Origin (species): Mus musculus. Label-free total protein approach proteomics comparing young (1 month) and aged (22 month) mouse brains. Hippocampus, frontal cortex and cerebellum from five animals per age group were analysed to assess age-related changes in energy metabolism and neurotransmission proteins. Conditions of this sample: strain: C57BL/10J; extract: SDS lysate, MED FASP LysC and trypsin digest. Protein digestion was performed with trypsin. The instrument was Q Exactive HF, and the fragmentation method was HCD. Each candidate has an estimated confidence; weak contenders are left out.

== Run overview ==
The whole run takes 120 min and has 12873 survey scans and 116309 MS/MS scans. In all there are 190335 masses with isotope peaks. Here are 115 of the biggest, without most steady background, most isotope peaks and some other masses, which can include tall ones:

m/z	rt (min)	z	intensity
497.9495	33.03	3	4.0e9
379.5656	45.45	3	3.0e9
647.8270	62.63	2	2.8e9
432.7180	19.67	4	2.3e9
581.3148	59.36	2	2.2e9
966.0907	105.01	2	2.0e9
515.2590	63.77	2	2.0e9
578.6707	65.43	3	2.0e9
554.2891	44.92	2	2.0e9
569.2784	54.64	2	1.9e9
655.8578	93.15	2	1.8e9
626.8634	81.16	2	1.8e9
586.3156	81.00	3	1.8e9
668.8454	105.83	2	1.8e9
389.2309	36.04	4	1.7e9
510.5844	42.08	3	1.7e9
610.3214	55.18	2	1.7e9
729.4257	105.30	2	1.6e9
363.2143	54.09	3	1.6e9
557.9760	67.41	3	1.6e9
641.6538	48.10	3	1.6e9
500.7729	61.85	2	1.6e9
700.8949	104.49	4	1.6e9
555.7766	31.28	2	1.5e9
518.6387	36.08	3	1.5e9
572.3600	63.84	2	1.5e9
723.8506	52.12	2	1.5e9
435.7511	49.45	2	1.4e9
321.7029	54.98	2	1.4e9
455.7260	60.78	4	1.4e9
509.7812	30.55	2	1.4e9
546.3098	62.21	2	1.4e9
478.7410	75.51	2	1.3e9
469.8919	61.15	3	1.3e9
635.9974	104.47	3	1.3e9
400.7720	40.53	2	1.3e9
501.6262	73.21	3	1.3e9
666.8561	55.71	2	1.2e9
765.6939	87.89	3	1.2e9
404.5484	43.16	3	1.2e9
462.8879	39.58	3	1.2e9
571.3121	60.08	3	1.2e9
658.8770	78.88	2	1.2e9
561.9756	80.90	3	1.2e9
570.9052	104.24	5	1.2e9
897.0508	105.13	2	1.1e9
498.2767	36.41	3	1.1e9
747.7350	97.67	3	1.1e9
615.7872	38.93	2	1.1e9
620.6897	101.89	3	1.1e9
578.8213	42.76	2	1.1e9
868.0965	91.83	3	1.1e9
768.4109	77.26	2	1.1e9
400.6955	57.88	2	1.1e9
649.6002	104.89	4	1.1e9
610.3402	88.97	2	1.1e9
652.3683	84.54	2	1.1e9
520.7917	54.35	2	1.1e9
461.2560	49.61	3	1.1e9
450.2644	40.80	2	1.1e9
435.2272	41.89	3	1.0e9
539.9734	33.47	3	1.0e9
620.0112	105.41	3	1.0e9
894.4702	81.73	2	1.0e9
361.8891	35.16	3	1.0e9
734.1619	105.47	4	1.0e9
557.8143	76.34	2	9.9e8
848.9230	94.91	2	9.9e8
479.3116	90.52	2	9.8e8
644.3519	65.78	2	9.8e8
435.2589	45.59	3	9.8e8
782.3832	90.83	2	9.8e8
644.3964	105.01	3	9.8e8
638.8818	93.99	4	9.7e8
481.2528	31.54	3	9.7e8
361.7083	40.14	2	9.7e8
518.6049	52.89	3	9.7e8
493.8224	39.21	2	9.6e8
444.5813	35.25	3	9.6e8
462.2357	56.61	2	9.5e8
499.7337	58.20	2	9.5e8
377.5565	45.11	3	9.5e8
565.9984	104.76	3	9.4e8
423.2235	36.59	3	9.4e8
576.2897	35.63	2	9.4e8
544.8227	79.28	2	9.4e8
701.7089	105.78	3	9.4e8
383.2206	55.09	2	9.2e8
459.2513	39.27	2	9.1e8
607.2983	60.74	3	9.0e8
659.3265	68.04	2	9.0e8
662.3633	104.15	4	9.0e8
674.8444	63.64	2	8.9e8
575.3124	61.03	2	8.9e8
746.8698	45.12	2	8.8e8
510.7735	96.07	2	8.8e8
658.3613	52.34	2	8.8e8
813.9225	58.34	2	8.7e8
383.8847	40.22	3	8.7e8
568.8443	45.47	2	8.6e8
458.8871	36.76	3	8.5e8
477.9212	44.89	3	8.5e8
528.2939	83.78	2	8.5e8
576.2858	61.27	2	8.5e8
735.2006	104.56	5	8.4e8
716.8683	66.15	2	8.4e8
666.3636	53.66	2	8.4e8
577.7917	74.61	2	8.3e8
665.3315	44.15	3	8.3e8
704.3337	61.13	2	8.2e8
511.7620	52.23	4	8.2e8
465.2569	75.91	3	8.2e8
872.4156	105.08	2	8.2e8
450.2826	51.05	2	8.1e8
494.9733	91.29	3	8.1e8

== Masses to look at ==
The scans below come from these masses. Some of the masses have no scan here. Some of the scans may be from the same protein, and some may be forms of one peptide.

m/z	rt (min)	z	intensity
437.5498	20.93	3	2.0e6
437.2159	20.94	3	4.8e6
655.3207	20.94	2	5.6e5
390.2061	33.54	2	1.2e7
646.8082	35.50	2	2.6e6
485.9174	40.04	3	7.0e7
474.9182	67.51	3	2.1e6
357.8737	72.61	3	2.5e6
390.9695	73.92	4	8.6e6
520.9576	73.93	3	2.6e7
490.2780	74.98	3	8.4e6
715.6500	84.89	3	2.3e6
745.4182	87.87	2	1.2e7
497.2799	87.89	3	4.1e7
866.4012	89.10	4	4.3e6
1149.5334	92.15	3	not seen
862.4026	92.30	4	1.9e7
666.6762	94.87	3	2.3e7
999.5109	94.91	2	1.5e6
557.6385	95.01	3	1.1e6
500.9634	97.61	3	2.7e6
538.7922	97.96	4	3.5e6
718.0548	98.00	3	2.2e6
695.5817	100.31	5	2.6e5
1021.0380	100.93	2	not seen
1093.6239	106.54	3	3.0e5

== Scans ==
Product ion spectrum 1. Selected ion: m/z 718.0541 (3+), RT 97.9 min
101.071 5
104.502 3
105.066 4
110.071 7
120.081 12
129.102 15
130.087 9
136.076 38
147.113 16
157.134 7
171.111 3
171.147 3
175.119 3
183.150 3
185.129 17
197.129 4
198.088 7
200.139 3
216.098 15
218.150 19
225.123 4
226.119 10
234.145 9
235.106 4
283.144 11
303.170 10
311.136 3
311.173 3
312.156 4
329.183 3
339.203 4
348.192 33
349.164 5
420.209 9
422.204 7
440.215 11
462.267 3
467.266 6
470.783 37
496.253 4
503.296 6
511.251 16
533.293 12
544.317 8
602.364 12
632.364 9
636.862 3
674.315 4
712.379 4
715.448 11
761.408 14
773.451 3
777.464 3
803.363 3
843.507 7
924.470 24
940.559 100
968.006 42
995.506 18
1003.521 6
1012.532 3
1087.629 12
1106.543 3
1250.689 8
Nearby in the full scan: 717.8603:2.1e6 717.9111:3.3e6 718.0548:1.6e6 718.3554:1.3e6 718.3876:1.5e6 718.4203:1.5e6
Likeliest peptide: FERLIVNLMRPLAYCDAK
Assignment confidence: 0.60
Source protein: Annexin A6 (Anxa6, P14824), if the peptide is right
Peak identities:
mz,ion
147.113,y1
218.150,y2
636.862,b10++
777.464,b13++
968.006,b16++
1003.521,b17++
129.102,y1-H2O
130.087,y1-NH3
200.139,y2-H2O
712.379,prec-NH3+++
348.192,LAY internal
120.081,F immonium
136.076,Y immonium

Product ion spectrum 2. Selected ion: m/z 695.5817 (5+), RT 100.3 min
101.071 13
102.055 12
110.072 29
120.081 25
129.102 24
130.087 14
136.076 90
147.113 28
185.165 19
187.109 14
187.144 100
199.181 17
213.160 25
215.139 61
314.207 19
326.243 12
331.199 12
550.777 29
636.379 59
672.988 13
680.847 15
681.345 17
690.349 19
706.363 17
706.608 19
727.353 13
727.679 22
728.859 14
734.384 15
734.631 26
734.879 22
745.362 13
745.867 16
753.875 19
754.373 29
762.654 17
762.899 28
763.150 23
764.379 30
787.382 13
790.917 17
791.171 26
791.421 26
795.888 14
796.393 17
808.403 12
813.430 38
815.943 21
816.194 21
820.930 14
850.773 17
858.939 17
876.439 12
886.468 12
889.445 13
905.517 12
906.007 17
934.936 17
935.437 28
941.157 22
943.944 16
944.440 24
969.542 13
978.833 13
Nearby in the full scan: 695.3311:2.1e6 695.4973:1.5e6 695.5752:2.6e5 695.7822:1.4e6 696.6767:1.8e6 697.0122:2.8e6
Likeliest peptide: TLVLLLGVDPSRQLDHPLPTAHPQVTYAYMK
Assignment confidence: 0.85
Source protein: Serine/threonine-protein kinase mTOR (Mtor, Q9JLN9)
Peak identities:
mz,ion
147.113,y1
550.777,y9++
753.875,y13++
858.939,y15++
850.773,y22+++
978.833,y26+++
215.139,b2
314.207,b3
129.102,y1-H2O
130.087,y1-NH3
745.362,y13-NH3++
187.144,a2
326.243,LVL internal
101.071,Q immonium
110.072,H immonium
136.076,Y immonium
745.867,y13-NH3++ 13C
754.373,y13++ 13C

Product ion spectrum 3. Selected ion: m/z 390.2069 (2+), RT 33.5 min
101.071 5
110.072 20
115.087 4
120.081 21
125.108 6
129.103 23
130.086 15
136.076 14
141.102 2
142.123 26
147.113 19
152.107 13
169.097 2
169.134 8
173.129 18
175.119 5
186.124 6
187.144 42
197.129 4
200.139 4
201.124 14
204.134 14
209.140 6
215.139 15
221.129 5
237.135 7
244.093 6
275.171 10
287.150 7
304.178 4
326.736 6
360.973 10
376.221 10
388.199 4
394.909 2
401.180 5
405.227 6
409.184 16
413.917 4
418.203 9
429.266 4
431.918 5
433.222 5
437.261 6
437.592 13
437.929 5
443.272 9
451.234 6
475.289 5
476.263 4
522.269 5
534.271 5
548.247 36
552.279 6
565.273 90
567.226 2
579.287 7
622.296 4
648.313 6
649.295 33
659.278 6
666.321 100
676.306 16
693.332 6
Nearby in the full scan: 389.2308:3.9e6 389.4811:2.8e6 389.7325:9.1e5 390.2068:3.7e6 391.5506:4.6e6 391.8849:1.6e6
Likeliest peptide: none found

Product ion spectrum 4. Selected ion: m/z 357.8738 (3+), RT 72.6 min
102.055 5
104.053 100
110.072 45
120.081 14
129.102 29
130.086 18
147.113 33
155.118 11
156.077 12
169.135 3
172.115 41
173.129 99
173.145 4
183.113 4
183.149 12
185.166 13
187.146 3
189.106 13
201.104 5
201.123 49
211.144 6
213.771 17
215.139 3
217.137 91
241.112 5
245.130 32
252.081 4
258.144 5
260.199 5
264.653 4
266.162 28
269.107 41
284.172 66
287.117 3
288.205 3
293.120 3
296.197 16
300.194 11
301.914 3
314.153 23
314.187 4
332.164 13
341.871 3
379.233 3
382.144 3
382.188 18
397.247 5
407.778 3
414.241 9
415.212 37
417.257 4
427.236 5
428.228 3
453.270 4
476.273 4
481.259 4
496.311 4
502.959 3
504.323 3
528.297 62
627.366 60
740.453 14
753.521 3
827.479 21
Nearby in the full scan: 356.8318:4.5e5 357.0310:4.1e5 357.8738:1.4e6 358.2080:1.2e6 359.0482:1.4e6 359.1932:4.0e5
Likeliest peptide: MLSLVLMHK
Assignment confidence: 0.99
Source protein: Serine/threonine-protein kinase mTOR (Mtor, Q9JLN9)
Peak identities:
mz,ion
147.113,y1
284.172,y2
415.212,y3
528.297,y4
264.653,y4++
627.366,y5
314.187,y5++
740.453,y6
827.479,y7
414.241,y7++
245.130,b2
332.164,b3
129.102,y1-H2O
130.086,y1-NH3
266.162,y2-H2O
314.153,b3-H2O
427.236,b4-H2O
217.137,a2
173.129,LS-CO internal
183.113,LS-H2O internal
201.123,LS internal
241.112,MH-CO internal
269.107,MH internal
300.194,SLV internal
481.259,VLMH internal
104.053,M immonium
110.072,H immonium

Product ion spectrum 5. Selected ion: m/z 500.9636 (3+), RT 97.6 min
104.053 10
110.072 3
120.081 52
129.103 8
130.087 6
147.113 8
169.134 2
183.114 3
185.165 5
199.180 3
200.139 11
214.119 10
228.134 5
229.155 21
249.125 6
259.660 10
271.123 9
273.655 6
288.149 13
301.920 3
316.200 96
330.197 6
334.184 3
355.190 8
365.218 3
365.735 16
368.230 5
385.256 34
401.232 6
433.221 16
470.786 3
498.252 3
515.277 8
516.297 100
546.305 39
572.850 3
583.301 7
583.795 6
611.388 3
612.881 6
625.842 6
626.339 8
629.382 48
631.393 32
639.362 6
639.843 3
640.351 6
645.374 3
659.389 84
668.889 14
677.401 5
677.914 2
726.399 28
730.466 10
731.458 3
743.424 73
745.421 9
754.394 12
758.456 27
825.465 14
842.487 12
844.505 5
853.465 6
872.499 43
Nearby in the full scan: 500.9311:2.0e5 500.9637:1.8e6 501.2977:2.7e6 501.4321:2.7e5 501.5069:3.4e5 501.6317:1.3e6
Likeliest peptide: FERLIVNLMRPL
Assignment confidence: 0.99
Source protein: Annexin A6 (Anxa6, P14824)
Peak identities:
mz,ion
229.155,y2
385.256,y3
516.297,y4
629.382,y5
743.424,y6
842.487,y7
612.881,y10++
677.401,y11++
433.221,b3
546.305,b4
273.655,b4++
659.389,b5
330.197,b5++
758.456,b6
872.499,b7
368.230,y3-NH3
726.399,y6-NH3
825.465,y7-NH3
668.889,y11-NH3++
249.125,a2
631.393,a5
730.466,a6
844.505,a7
200.139,NL-CO internal
214.119,VN internal
228.134,NL internal
288.149,MR internal
401.232,LMR internal
515.277,NLMR internal
104.053,M immonium
120.081,F immonium

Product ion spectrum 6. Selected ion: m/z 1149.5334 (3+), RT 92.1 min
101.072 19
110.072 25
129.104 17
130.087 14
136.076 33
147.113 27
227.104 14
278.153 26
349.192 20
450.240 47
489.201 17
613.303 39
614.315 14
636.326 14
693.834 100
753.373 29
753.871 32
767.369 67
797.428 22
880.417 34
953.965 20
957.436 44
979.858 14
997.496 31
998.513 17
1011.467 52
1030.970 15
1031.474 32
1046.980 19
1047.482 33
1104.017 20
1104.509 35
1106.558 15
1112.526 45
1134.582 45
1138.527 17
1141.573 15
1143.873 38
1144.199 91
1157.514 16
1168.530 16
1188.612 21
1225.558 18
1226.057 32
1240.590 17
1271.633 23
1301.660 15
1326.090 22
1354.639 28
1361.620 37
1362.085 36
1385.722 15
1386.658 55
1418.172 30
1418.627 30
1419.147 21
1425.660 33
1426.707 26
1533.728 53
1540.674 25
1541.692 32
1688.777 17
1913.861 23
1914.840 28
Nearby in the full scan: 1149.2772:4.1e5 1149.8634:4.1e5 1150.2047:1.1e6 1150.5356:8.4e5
Likeliest peptide: IAQGAMYRGSVHDFPEFDANQDAEALYTAMK
Assignment confidence: 0.99
Source protein: Annexin A6 (Anxa6, P14824)
Peak identities:
mz,ion
147.113,y1
278.153,y2
349.192,y3
450.240,y4
613.303,y5
797.428,y7
997.496,y9
1112.526,y10
1240.590,y11
1354.639,y12
1425.660,y13
1540.674,y14
1913.861,y17
957.436,y17++
1030.970,y18++
1134.582,b11
1271.633,b12
636.326,b12++
1386.658,b13
693.834,b13++
1533.728,b14
767.369,b14++
880.417,b16++
953.965,b17++
1011.467,b18++
1046.980,b19++
1104.017,b20++
1225.558,b22++
129.104,y1-H2O
130.087,y1-NH3
1143.873,prec-NH3+++
227.104,PE internal
489.201,DFPE internal
101.072,Q immonium
110.072,H immonium
136.076,Y immonium
1031.474,y18++ 13C
1047.482,b19++ 13C
1104.509,b20++ 13C
1144.199,prec-NH3+++ 13C
1226.057,b22++ 13C

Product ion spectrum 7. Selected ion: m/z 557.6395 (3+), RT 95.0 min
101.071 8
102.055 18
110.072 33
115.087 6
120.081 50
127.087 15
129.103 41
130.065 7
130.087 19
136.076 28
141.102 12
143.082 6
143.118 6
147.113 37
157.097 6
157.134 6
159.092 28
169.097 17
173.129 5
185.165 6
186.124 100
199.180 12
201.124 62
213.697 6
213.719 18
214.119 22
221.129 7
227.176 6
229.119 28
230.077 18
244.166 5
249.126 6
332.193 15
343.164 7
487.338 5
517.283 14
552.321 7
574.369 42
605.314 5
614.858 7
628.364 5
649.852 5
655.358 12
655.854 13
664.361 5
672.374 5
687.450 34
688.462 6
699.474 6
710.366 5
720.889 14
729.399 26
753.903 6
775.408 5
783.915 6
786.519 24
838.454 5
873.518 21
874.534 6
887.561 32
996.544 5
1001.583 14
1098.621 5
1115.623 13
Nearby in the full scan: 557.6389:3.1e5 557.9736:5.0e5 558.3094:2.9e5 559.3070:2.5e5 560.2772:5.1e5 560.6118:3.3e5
Likeliest peptide: NVNDLNQWLSALRK
Assignment confidence: 0.99
Source protein: RasGAP-activating-like protein 1 (Rasal1, Q9Z268)
Peak identities:
mz,ion
147.113,y1
487.338,y4
574.369,y5
687.450,y6
873.518,y7
1001.583,y8
1115.623,y9
614.858,y10++
672.374,y11++
729.399,y12++
214.119,b2
129.103,y1-H2O
130.087,y1-NH3
1098.621,y9-NH3
720.889,y12-NH3++
753.903,b13-H2O++
186.124,a2
343.164,NDL internal
101.071,Q immonium
159.092,W immonium

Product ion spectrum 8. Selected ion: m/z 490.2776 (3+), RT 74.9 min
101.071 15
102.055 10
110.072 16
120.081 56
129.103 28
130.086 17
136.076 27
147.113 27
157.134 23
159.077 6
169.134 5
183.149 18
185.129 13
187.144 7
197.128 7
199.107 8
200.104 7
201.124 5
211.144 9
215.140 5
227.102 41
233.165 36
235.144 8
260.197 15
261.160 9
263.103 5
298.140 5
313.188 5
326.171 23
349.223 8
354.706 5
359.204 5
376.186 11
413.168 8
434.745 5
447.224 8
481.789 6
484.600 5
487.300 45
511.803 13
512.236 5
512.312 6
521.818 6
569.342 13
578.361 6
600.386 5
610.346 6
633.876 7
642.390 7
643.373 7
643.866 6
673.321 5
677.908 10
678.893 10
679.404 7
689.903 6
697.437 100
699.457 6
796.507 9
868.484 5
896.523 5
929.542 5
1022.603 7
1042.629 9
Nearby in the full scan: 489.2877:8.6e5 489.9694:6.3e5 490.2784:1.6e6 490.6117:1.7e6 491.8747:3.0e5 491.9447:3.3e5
Likeliest peptide: LFDAPEVPLPSRK
Assignment confidence: 0.99
Source protein: Serine/threonine-protein kinase mTOR (Mtor, Q9JLN9)
Peak identities:
mz,ion
147.113,y1
487.300,y4
600.386,y5
697.437,y6
349.223,y6++
796.507,y7
1022.603,y9
511.803,y9++
261.160,b2
376.186,b3
447.224,b4
673.321,b6
129.103,y1-H2O
130.086,y1-NH3
233.165,a2
484.600,prec-NH3+++
169.134,VP-CO internal
183.149,PL-CO internal
197.128,VP internal
199.107,PE-CO internal
211.144,PL internal
227.102,PE internal
263.103,FD internal
298.140,APE internal
326.171,PEV internal
413.168,DAPE internal
102.055,E immonium
120.081,F immonium

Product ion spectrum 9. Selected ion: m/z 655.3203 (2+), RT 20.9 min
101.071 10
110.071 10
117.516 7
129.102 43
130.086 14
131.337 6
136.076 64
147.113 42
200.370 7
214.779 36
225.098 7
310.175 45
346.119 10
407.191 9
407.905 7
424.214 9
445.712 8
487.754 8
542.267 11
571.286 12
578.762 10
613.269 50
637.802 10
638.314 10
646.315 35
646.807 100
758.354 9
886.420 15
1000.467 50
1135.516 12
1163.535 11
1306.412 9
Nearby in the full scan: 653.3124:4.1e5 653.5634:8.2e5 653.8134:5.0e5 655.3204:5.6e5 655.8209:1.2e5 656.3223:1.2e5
Likeliest peptide: QRQEICQNYK
Assignment confidence: 0.99
Source protein: Annexin A6 (Anxa6, P14824)
Peak identities:
mz,ion
147.113,y1
310.175,y2
424.214,y3
542.267,b4
758.354,b6
886.420,b7
1000.467,b8
1163.535,b9
129.102,y1-H2O
130.086,y1-NH3
407.191,y3-NH3
638.314,b5-NH3
101.071,a1
646.315,prec-H2O++
646.807,prec-NH3++
346.119,CQN internal
136.076,Y immonium

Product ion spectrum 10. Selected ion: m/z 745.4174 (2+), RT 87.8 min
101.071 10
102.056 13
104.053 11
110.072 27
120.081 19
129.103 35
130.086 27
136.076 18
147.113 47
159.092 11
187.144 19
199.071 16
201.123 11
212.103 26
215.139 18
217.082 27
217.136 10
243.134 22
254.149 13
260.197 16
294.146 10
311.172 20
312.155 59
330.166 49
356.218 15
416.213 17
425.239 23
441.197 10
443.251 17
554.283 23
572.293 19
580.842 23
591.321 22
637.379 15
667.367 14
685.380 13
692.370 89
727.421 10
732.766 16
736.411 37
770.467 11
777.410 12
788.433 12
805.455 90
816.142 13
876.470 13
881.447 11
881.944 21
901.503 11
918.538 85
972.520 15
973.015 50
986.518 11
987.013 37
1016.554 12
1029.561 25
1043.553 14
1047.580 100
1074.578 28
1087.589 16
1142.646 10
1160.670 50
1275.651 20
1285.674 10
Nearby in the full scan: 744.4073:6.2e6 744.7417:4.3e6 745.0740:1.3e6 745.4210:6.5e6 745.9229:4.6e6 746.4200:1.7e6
Likeliest peptide: ESILELITSRSNK
Assignment confidence: 0.99
Source protein: Annexin A6 (Anxa6, P14824)
Peak identities:
mz,ion
147.113,y1
591.321,y5
692.370,y6
805.455,y7
918.538,y8
1047.580,y9
1160.670,y10
580.842,y10++
637.379,y11++
217.082,b2
330.166,b3
443.251,b4
572.293,b5
685.380,b6
1142.646,b10
129.103,y1-H2O
130.086,y1-NH3
788.433,y7-NH3
1029.561,y9-H2O
199.071,b2-H2O
312.155,b3-H2O
425.239,b4-H2O
554.283,b5-H2O
667.367,b6-H2O
102.056,a1
736.411,prec-H2O++
187.144,IT-CO internal
201.123,SI internal
215.139,IT internal
243.134,LE internal
356.218,ILE internal

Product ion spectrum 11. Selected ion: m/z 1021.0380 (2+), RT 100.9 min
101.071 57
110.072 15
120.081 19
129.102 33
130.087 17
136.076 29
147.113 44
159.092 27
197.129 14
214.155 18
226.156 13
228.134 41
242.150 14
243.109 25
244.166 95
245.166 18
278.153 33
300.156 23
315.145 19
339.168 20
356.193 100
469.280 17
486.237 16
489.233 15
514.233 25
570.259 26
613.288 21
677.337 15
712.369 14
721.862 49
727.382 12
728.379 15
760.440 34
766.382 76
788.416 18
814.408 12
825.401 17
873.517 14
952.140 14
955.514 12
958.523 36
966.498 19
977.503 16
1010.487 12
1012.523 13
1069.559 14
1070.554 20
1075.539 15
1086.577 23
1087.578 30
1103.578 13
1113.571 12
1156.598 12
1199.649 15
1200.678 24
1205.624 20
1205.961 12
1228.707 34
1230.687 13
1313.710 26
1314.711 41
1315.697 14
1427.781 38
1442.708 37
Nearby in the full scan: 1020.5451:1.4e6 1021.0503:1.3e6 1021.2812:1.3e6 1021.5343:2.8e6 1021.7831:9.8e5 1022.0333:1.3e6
Likeliest peptide: LGEWQLN[Deamidated]LQGINESTIPK
Assignment confidence: 0.98
Source protein: Serine/threonine-protein kinase mTOR (Mtor, Q9JLN9)
Peak identities:
mz,ion
147.113,y1
244.166,y2
788.416,y7
958.523,y9
1086.577,y10
1199.649,y11
1314.711,y12
1427.781,y13
300.156,b3
486.237,b4
727.382,b6
129.102,y1-H2O
130.087,y1-NH3
226.156,y2-H2O
1069.559,y10-NH3
1012.523,prec-NH3++
101.071,Q immonium
159.092,W immonium
1087.578,y10 13C

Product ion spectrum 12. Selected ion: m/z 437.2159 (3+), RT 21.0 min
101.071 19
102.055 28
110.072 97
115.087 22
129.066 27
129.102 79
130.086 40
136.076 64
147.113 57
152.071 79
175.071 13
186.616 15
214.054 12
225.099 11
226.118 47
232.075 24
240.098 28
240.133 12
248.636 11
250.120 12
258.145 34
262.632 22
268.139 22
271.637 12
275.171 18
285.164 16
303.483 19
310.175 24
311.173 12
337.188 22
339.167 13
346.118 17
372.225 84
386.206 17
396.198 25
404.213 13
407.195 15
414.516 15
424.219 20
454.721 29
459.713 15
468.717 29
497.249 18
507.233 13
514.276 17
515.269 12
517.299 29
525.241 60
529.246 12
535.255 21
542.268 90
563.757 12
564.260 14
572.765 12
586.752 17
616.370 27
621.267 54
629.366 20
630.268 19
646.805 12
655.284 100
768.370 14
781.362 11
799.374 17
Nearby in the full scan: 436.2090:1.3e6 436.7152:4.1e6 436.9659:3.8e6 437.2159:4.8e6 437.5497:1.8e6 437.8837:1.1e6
Same neutral mass as scan 9, at another charge and at about the same time. The peaks in common include that scan's b4, y1, y2 and y3.
Likeliest peptide: QRQEICQNYK
Assignment confidence: 0.99
Source protein: Annexin A6 (Anxa6, P14824)
Peak identities:
mz,ion
147.113,y1
310.175,y2
424.219,y3
655.284,y5
768.370,y6
285.164,b2
542.268,b4
271.637,b4++
129.102,y1-H2O
130.086,y1-NH3
407.195,y3-NH3
535.255,y4-NH3
268.139,b2-NH3
396.198,b3-NH3
525.241,b4-NH3
262.632,b4-H2O++
101.071,a1
514.276,a4
346.118,CQN internal
102.055,E immonium
136.076,Y immonium

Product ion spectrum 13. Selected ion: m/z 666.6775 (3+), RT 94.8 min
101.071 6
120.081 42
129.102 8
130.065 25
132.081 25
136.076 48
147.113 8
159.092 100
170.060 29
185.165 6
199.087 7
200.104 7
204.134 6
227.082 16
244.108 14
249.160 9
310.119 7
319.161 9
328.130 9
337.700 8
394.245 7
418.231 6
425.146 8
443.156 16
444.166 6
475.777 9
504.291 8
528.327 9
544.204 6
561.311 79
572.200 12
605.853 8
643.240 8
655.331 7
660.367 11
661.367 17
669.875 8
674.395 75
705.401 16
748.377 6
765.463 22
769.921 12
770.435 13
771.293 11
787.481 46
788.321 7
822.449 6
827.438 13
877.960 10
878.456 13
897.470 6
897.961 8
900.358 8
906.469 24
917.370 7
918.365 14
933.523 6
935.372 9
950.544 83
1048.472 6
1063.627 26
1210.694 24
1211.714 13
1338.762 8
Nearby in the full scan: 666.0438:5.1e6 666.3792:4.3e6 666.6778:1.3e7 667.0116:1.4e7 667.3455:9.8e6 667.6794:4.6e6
Likeliest peptide: WGTDEAQFIYILGNRSK
Assignment confidence: 0.99
Source protein: Annexin A6 (Anxa6, P14824)
Peak identities:
mz,ion
147.113,y1
504.291,y4
561.311,y5
674.395,y6
337.700,y6++
787.481,y7
394.245,y7++
950.544,y8
475.777,y8++
1063.627,y9
1210.694,y10
605.853,y10++
1338.762,y11
669.875,y11++
705.401,y12++
769.921,y13++
827.438,y14++
877.960,y15++
906.469,y16++
244.108,b2
788.321,b7
1048.472,b9
129.102,y1-H2O
933.523,y8-NH3
661.367,y11-NH3++
897.470,y16-H2O++
897.961,y16-NH3++
771.293,b7-NH3
917.370,b8-H2O
918.365,b8-NH3
200.104,AQ internal
101.071,Q immonium
120.081,F immonium
136.076,Y immonium
159.092,W immonium
878.456,y15++ 13C

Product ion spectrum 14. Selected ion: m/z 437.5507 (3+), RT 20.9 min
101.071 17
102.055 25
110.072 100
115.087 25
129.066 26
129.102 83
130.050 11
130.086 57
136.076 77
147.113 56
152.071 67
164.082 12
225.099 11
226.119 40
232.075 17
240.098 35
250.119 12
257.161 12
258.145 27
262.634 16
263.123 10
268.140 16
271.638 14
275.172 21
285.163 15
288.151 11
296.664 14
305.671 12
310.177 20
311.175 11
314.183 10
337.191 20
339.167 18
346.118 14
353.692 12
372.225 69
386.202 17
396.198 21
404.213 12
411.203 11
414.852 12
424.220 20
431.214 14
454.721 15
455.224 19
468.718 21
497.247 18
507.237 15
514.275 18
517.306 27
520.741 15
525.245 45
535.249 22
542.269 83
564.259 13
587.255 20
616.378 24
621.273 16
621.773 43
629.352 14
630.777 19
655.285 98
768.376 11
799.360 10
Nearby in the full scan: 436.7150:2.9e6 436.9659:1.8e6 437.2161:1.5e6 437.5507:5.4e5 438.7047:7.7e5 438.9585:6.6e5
Likeliest peptide: QRQEICQNYK isolated at M+1
Assignment confidence: 0.99
Source protein: Annexin A6 (Anxa6, P14824)
Peak identities:
mz,ion
147.113,y1
310.177,y2
424.220,y3
655.285,y5
768.376,y6
542.269,b4
271.638,b4++
129.102,y1-H2O
130.086,y1-NH3
535.249,y4-NH3
268.140,b2-NH3
396.198,b3-NH3
525.245,b4-NH3
262.634,b4-H2O++
263.123,b4-NH3++
101.071,a1
514.275,a4
431.214,prec-H2O+++
346.118,CQN internal
102.055,E immonium
136.076,Y immonium

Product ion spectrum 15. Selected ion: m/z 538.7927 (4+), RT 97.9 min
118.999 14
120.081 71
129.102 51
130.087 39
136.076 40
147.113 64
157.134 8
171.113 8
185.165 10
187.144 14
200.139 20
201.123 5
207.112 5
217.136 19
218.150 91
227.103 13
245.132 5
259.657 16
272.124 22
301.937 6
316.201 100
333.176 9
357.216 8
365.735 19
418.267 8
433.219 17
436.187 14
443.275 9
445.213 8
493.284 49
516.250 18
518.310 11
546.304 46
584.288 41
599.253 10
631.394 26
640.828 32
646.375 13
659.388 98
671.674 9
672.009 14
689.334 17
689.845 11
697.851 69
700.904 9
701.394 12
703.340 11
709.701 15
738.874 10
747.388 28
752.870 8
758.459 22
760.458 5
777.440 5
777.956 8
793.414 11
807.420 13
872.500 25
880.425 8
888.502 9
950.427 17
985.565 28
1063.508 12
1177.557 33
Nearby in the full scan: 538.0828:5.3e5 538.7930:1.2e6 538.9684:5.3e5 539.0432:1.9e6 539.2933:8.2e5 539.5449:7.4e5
Relative to scan 5, the neutral mass is about 651.27 Da heavier. Shared peaks include scan 5's b3, b4, b5, b6 and b7. Shifted by that mass: that scan's y2 to 880.425 (y8 here).
Likeliest peptide: FERLIVNLMRPLAYCDAK
Assignment confidence: 0.99
Source protein: Annexin A6 (Anxa6, P14824)
Peak identities:
mz,ion
147.113,y1
218.150,y2
333.176,y3
436.187,y4
599.253,y5
880.425,y8
584.288,y10++
640.828,y11++
697.851,y12++
747.388,y13++
433.219,b3
546.304,b4
659.388,b5
758.459,b6
872.500,b7
129.102,y1-H2O
130.087,y1-NH3
200.139,y2-H2O
201.123,y2-NH3
689.334,y12-NH3++
738.874,y13-NH3++
518.310,a4
631.394,a5
217.136,LM-CO internal
245.132,LM internal
120.081,F immonium
136.076,Y immonium

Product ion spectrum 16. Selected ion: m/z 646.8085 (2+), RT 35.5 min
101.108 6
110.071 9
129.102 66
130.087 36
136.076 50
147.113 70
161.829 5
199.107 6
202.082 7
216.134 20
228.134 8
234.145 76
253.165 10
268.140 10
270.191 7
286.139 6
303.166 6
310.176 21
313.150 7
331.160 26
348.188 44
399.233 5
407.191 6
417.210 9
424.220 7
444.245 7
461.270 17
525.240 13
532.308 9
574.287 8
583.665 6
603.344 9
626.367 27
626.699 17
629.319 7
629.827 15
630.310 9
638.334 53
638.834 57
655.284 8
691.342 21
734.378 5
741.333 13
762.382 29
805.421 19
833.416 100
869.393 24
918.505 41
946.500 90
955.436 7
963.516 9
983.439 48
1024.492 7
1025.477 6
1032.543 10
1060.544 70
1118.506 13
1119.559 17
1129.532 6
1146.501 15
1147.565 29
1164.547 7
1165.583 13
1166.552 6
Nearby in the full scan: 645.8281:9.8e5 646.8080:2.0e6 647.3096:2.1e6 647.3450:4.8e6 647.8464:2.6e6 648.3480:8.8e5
Against scan 12, the neutral mass is about 17.02 Da lighter. Recurring here: that scan's y1, y2, y3 and y5. Shifted by that mass: that scan's b2 to 268.140, b4 to 525.240.
Likeliest peptide: [Gln->pyro-Glu]-QRQEICQNYK
Assignment confidence: 0.99
Source protein: Annexin A6 (Anxa6, P14824)
Peak identities:
mz,ion
147.113,y1
310.176,y2
424.220,y3
655.284,y5
1025.477,y8
268.140,b2
525.240,b4
638.334,b5
741.333,b6
869.393,b7
983.439,b8
1146.501,b9
129.102,y1-H2O
130.087,y1-NH3
407.191,y3-NH3
1164.547,y9-NH3
955.436,a8
1118.506,a9
101.108,K immonium
136.076,Y immonium
Likely interfering peptide: LREYEAALNSK/2 at m/z 647.34, with y2 234.145, b2 270.191, y3 348.188, b3 399.233, y4 461.270, y5 532.308, y6 603.344, b5 691.342, b6 762.382, b7 833.416, b8 946.500, y9 1024.492, b9 1060.544

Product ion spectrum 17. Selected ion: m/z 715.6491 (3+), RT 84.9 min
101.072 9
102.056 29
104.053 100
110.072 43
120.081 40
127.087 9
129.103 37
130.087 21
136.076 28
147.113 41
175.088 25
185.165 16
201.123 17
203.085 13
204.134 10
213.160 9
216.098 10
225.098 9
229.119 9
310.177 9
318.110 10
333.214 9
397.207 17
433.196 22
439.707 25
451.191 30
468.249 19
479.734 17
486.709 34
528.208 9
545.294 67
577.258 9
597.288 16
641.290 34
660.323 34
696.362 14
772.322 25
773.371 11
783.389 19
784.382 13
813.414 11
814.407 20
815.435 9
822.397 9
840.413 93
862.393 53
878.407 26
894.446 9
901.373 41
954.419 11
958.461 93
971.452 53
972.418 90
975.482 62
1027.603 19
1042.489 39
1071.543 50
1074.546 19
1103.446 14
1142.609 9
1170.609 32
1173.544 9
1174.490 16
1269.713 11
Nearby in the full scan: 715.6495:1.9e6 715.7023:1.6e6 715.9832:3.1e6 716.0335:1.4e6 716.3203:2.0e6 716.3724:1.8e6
Likeliest peptide: SHSTDLMEAMAMGSVEASYK
Assignment confidence: 0.99
Source protein: Isoform M1 of Pyruvate kinase PKM (Pkm, P52480-2)
Peak identities:
mz,ion
147.113,y1
310.177,y2
397.207,y3
468.249,y4
597.288,y5
696.362,y6
783.389,y7
840.413,y8
971.452,y9
1042.489,y10
1173.544,y11
225.098,b2
528.208,b5
641.290,b6
772.322,b7
901.373,b8
451.191,b8++
972.418,b9
486.709,b9++
1103.446,b10
1174.490,b11
129.103,y1-H2O
130.087,y1-NH3
822.397,y8-H2O
954.419,y9-NH3
201.123,DL-CO internal
203.085,AM internal
229.119,DL internal
102.056,E immonium
104.053,M immonium
110.072,H immonium
136.076,Y immonium

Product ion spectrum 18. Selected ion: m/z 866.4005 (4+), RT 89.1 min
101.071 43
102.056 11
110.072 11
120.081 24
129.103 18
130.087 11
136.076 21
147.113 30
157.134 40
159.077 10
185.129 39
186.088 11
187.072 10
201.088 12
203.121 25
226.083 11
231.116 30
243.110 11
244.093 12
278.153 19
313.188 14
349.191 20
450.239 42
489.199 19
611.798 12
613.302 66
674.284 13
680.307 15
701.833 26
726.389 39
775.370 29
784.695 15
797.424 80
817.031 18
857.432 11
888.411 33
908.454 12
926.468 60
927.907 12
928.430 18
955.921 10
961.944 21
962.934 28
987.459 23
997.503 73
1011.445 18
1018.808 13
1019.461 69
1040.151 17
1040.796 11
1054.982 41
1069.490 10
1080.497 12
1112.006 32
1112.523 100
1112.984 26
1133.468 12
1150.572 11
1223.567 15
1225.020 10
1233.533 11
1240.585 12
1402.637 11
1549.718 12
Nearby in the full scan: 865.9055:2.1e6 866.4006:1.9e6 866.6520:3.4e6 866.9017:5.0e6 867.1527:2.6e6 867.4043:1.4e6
Relative to scan 6, the neutral mass is about 15.99 Da heavier. Recurring here: that scan's y2, y3, y4, y5, y7, y9, y10 and y11. Moved by the same mass, divided by the ion's charge: scan 6's b11 to 1150.572, b13 to 1402.637, b13++ to 701.833, b14 to 1549.718, b14++ to 775.370.
Likeliest peptide: IAQGAM[Oxidation]YRGSVHDFPEFDANQDAEALYTAMK
Assignment confidence: 0.99
Source protein: Annexin A6 (Anxa6, P14824)
Peak identities:
mz,ion
147.113,y1
278.153,y2
349.191,y3
450.239,y4
613.302,y5
726.389,y6
797.424,y7
926.468,y8
997.503,y9
1112.523,y10
1240.585,y11
185.129,b2
313.188,b3
1150.572,b11
1402.637,b13
701.833,b13++
1549.718,b14
775.370,b14++
888.411,b16++
961.944,b17++
1019.461,b18++
1054.982,b19++
1112.006,b20++
1233.533,b22++
129.103,y1-H2O
130.087,y1-NH3
908.454,y8-H2O
1223.567,y11-NH3
611.798,y11-H2O++
1225.020,b22-NH3++
157.134,a2
159.077,DA-CO internal
186.088,QG internal
187.072,DA internal
201.088,AE internal
243.110,NQ internal
244.093,QD internal
489.199,DFPE internal
674.284,PEFDAN internal
101.071,Q immonium
102.056,E immonium
110.072,H immonium
120.081,F immonium
136.076,Y immonium

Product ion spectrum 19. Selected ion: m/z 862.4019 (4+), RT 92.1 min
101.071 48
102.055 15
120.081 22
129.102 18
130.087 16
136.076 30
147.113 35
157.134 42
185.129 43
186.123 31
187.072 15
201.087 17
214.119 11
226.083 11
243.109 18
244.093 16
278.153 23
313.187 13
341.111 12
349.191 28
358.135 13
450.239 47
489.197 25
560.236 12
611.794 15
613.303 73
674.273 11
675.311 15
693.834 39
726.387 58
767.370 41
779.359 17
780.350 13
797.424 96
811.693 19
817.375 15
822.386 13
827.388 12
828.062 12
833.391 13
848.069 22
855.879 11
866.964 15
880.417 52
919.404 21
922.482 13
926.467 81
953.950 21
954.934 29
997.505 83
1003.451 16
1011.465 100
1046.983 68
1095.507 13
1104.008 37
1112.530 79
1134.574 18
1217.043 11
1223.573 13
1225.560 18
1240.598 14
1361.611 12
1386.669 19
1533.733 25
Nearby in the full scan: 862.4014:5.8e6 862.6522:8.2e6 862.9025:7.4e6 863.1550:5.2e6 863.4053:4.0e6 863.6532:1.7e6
Same neutral mass as scan 6, in a different charge state and at about the same time. The peaks in common include that scan's y2, y3, y4, y5, y7, y9, y10 and y11.
Likeliest peptide: IAQGAMYRGSVHDFPEFDANQDAEALYTAMK
Assignment confidence: 0.99
Source protein: Annexin A6 (Anxa6, P14824)
Peak identities:
mz,ion
147.113,y1
278.153,y2
349.191,y3
450.239,y4
613.303,y5
726.387,y6
797.424,y7
926.467,y8
997.505,y9
1112.530,y10
1240.598,y11
185.129,b2
313.187,b3
1134.574,b11
1386.669,b13
693.834,b13++
1533.733,b14
767.370,b14++
880.417,b16++
953.950,b17++
1011.465,b18++
1046.983,b19++
1104.008,b20++
817.375,b22+++
129.102,y1-H2O
130.087,y1-NH3
1095.507,y10-NH3
1223.573,y11-NH3
611.794,y11-H2O++
1217.043,b22-NH3++
157.134,a2
187.072,DA internal
201.087,AE internal
243.109,NQ internal
244.093,QD internal
358.135,NQD internal
489.197,DFPE internal
560.236,PEFDA internal
101.071,Q immonium
102.055,E immonium
120.081,F immonium
136.076,Y immonium

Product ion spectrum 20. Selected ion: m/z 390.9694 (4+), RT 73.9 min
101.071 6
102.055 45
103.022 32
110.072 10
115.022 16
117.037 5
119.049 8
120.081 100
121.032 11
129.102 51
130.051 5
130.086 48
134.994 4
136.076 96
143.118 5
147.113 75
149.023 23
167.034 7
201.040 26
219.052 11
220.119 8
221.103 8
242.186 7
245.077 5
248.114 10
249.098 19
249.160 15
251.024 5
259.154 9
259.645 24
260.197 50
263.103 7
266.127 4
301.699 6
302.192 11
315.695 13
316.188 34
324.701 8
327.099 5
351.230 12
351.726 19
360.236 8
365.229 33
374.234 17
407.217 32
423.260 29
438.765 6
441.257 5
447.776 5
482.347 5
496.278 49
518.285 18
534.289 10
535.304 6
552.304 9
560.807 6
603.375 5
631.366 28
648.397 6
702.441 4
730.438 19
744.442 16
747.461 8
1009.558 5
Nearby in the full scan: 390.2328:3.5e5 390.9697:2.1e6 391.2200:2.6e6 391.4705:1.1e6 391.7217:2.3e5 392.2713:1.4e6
Likeliest peptide: QHLRLVFDEYLK
Assignment confidence: 0.99
Source protein: Annexin A6 (Anxa6, P14824)
Peak identities:
mz,ion
147.113,y1
260.197,y2
423.260,y3
552.304,y4
266.127,b2
535.304,b4
648.397,b5
324.701,b5++
747.461,b6
374.234,b6++
1009.558,b8
129.102,y1-H2O
130.086,y1-NH3
242.186,y2-H2O
534.289,y4-H2O
248.114,b2-H2O
249.098,b2-NH3
518.285,b4-NH3
259.154,b4-H2O++
259.645,b4-NH3++
631.366,b5-NH3
315.695,b5-H2O++
316.188,b5-NH3++
730.438,b6-NH3
365.229,b6-H2O++
438.765,b7-H2O++
496.278,b8-H2O++
101.071,a1
245.077,DE internal
263.103,FD internal
482.347,LRLV internal
102.055,E immonium
110.072,H immonium
120.081,F immonium
136.076,Y immonium

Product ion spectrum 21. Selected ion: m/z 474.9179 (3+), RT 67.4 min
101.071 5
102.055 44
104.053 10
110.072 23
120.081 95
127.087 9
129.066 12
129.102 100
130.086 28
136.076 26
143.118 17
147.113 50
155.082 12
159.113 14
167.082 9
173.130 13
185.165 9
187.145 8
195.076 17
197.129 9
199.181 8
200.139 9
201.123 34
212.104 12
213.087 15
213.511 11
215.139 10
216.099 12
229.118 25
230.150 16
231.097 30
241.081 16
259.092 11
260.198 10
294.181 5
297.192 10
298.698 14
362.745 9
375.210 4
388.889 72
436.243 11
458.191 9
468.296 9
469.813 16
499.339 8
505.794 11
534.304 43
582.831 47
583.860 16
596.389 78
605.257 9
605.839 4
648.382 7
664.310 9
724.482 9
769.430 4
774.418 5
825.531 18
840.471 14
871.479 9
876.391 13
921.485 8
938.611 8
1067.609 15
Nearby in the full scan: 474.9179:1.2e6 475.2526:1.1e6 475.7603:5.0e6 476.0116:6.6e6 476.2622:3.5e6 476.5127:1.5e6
Likeliest peptide: EEPGGLATRFAFK
Assignment confidence: 0.99
Source protein: RasGAP-activating-like protein 1 (Rasal1, Q9Z268)
Peak identities:
mz,ion
147.113,y1
294.181,y2
769.430,y6
840.471,y7
505.794,y9++
1067.609,y10
534.304,y10++
582.831,y11++
388.889,y11+++
259.092,b2
129.102,y1-H2O
130.086,y1-NH3
241.081,b2-H2O
102.055,a1
231.097,a2
212.104,PGG internal
120.081,F immonium
Likely interfering peptide: VEDNFEDIITKPPVRK/4 at m/z 475.76, with b2 229.118, b4 458.191, y4 499.339, y5 596.389, b5 605.257, y6 724.482, y7 825.531, y8 938.611

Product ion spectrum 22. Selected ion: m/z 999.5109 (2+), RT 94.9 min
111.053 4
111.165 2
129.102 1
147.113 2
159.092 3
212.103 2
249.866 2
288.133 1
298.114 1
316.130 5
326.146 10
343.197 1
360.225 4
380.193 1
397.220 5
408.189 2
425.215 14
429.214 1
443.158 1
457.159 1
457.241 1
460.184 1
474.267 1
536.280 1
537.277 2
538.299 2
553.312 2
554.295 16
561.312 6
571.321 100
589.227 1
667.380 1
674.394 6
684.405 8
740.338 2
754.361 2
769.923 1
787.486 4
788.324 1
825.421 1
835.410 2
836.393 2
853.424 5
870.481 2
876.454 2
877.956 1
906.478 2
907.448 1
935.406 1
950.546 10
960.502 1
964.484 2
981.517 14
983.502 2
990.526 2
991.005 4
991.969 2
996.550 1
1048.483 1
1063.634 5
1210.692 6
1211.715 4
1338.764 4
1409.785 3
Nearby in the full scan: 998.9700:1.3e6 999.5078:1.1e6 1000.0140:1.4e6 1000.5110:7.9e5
Same neutral mass as scan 13, in a different charge state and at about the same time. The peaks in common include scan 13's y7, y8, y9, y10, y11, y13++, y15++ and y16++.
Likeliest peptide: WGTDEAQFIYILGNRSK
Assignment confidence: 0.99
Source protein: Annexin A6 (Anxa6, P14824)
Peak identities:
mz,ion
147.113,y1
561.312,y5
674.394,y6
787.486,y7
950.546,y8
1063.634,y9
1210.692,y10
1338.764,y11
1409.785,y12
769.923,y13++
877.956,y15++
906.478,y16++
460.184,b4
589.227,b5
788.324,b7
935.406,b8
1048.483,b9
129.102,y1-H2O
991.005,prec-NH3++
159.092,W immonium

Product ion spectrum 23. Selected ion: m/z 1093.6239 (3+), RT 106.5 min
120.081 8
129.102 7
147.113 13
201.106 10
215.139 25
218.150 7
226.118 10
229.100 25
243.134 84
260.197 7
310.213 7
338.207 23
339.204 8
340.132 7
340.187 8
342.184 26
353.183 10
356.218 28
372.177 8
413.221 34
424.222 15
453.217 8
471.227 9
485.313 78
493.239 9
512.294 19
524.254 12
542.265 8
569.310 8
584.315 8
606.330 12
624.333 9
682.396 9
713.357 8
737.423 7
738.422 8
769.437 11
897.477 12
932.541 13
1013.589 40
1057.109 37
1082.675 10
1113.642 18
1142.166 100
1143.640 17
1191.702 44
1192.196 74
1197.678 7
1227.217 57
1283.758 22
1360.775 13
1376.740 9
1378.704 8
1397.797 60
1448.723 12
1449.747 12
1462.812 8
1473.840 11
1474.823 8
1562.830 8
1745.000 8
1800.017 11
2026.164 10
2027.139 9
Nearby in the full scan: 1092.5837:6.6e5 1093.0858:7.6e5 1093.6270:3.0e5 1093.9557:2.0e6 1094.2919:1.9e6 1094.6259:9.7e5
Likeliest peptide: ELLEPMLAVGLSPALTAVLYDLSRQIPQLK
Assignment confidence: 0.99
Source protein: Serine/threonine-protein kinase mTOR (Mtor, Q9JLN9)
Peak identities:
mz,ion
147.113,y1
260.197,y2
485.313,y4
1082.675,y9
1197.678,y10
1360.775,y11
1473.840,y12
737.423,y12++
1745.000,y15
2026.164,y18
1013.589,y18++
1057.109,y19++
1113.642,y20++
1142.166,y21++
1191.702,y22++
1227.217,y23++
1283.758,y24++
243.134,b2
356.218,b3
713.357,b6
897.477,b8
1397.797,b26++
129.102,y1-H2O
338.207,b3-H2O
215.139,a2
201.106,PM-CO internal
226.118,PQ internal
229.100,PM internal
339.204,QIP internal
340.187,LEP internal
342.184,PML internal
413.221,PMLA internal
471.227,LEPM internal
512.294,PMLAV internal
569.310,PMLAVG internal
1192.196,y22++ 13C

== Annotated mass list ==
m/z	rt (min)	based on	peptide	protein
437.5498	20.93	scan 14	QRQEICQNYK isolated at M+1	Anxa6
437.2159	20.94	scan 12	QRQEICQNYK	Anxa6
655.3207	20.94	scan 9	QRQEICQNYK	Anxa6
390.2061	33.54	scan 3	unlabelled	-
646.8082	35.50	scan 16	[Gln->pyro-Glu]-QRQEICQNYK	Anxa6
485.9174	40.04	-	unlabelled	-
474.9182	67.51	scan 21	EEPGGLATRFAFK	Rasal1
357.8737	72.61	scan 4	MLSLVLMHK	Mtor
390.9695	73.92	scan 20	QHLRLVFDEYLK	Anxa6
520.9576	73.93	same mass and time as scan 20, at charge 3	QHLRLVFDEYLK	Anxa6
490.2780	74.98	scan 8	LFDAPEVPLPSRK	Mtor
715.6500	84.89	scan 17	SHSTDLMEAMAMGSVEASYK	Pkm
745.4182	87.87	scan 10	ESILELITSRSNK	Anxa6
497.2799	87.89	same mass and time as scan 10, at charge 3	ESILELITSRSNK	Anxa6
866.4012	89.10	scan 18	IAQGAM[Oxidation]YRGSVHDFPEFDANQDAEALYTAMK	Anxa6
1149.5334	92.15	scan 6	IAQGAMYRGSVHDFPEFDANQDAEALYTAMK	Anxa6
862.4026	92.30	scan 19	IAQGAMYRGSVHDFPEFDANQDAEALYTAMK	Anxa6
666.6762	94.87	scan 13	WGTDEAQFIYILGNRSK	Anxa6
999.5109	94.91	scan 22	WGTDEAQFIYILGNRSK	Anxa6
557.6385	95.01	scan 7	NVNDLNQWLSALRK	Rasal1
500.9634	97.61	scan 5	FERLIVNLMRPL	Anxa6
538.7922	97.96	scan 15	FERLIVNLMRPLAYCDAK	Anxa6
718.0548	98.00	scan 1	FERLIVNLMRPLAYCDAK (uncertain)	Anxa6, if the peptide is right
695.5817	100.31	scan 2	TLVLLLGVDPSRQLDHPLPTAHPQVTYAYMK	Mtor
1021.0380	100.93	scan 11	LGEWQLN[Deamidated]LQGINESTIPK	Mtor
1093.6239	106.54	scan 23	ELLEPMLAVGLSPALTAVLYDLSRQIPQLK	Mtor

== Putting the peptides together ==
- Scans 2, 4, 8, 11 and 23: 5 peptides of Serine/threonine-protein kinase mTOR (Mtor, Q9JLN9). These scans cover residues 503-532, 542-550, 1121-1133, 1672-1702 and 1754-1771 of its 2549 residues.
- Scans 5, 6, 9, 10, 12, 13, 14, 15, 16, 18, 19, 20 and 22: 7 peptides of Annexin A6 (Anxa6, P14824). These scans cover residues 4-34, 41-63, 82-99 and 192-220 of its 673 residues. Scan 1 may belong here too.
- Scans 7 and 21: 2 peptides of RasGAP-activating-like protein 1 (Rasal1, Q9Z268). These scans cover residues 577-589 and 656-669 of its 799 residues.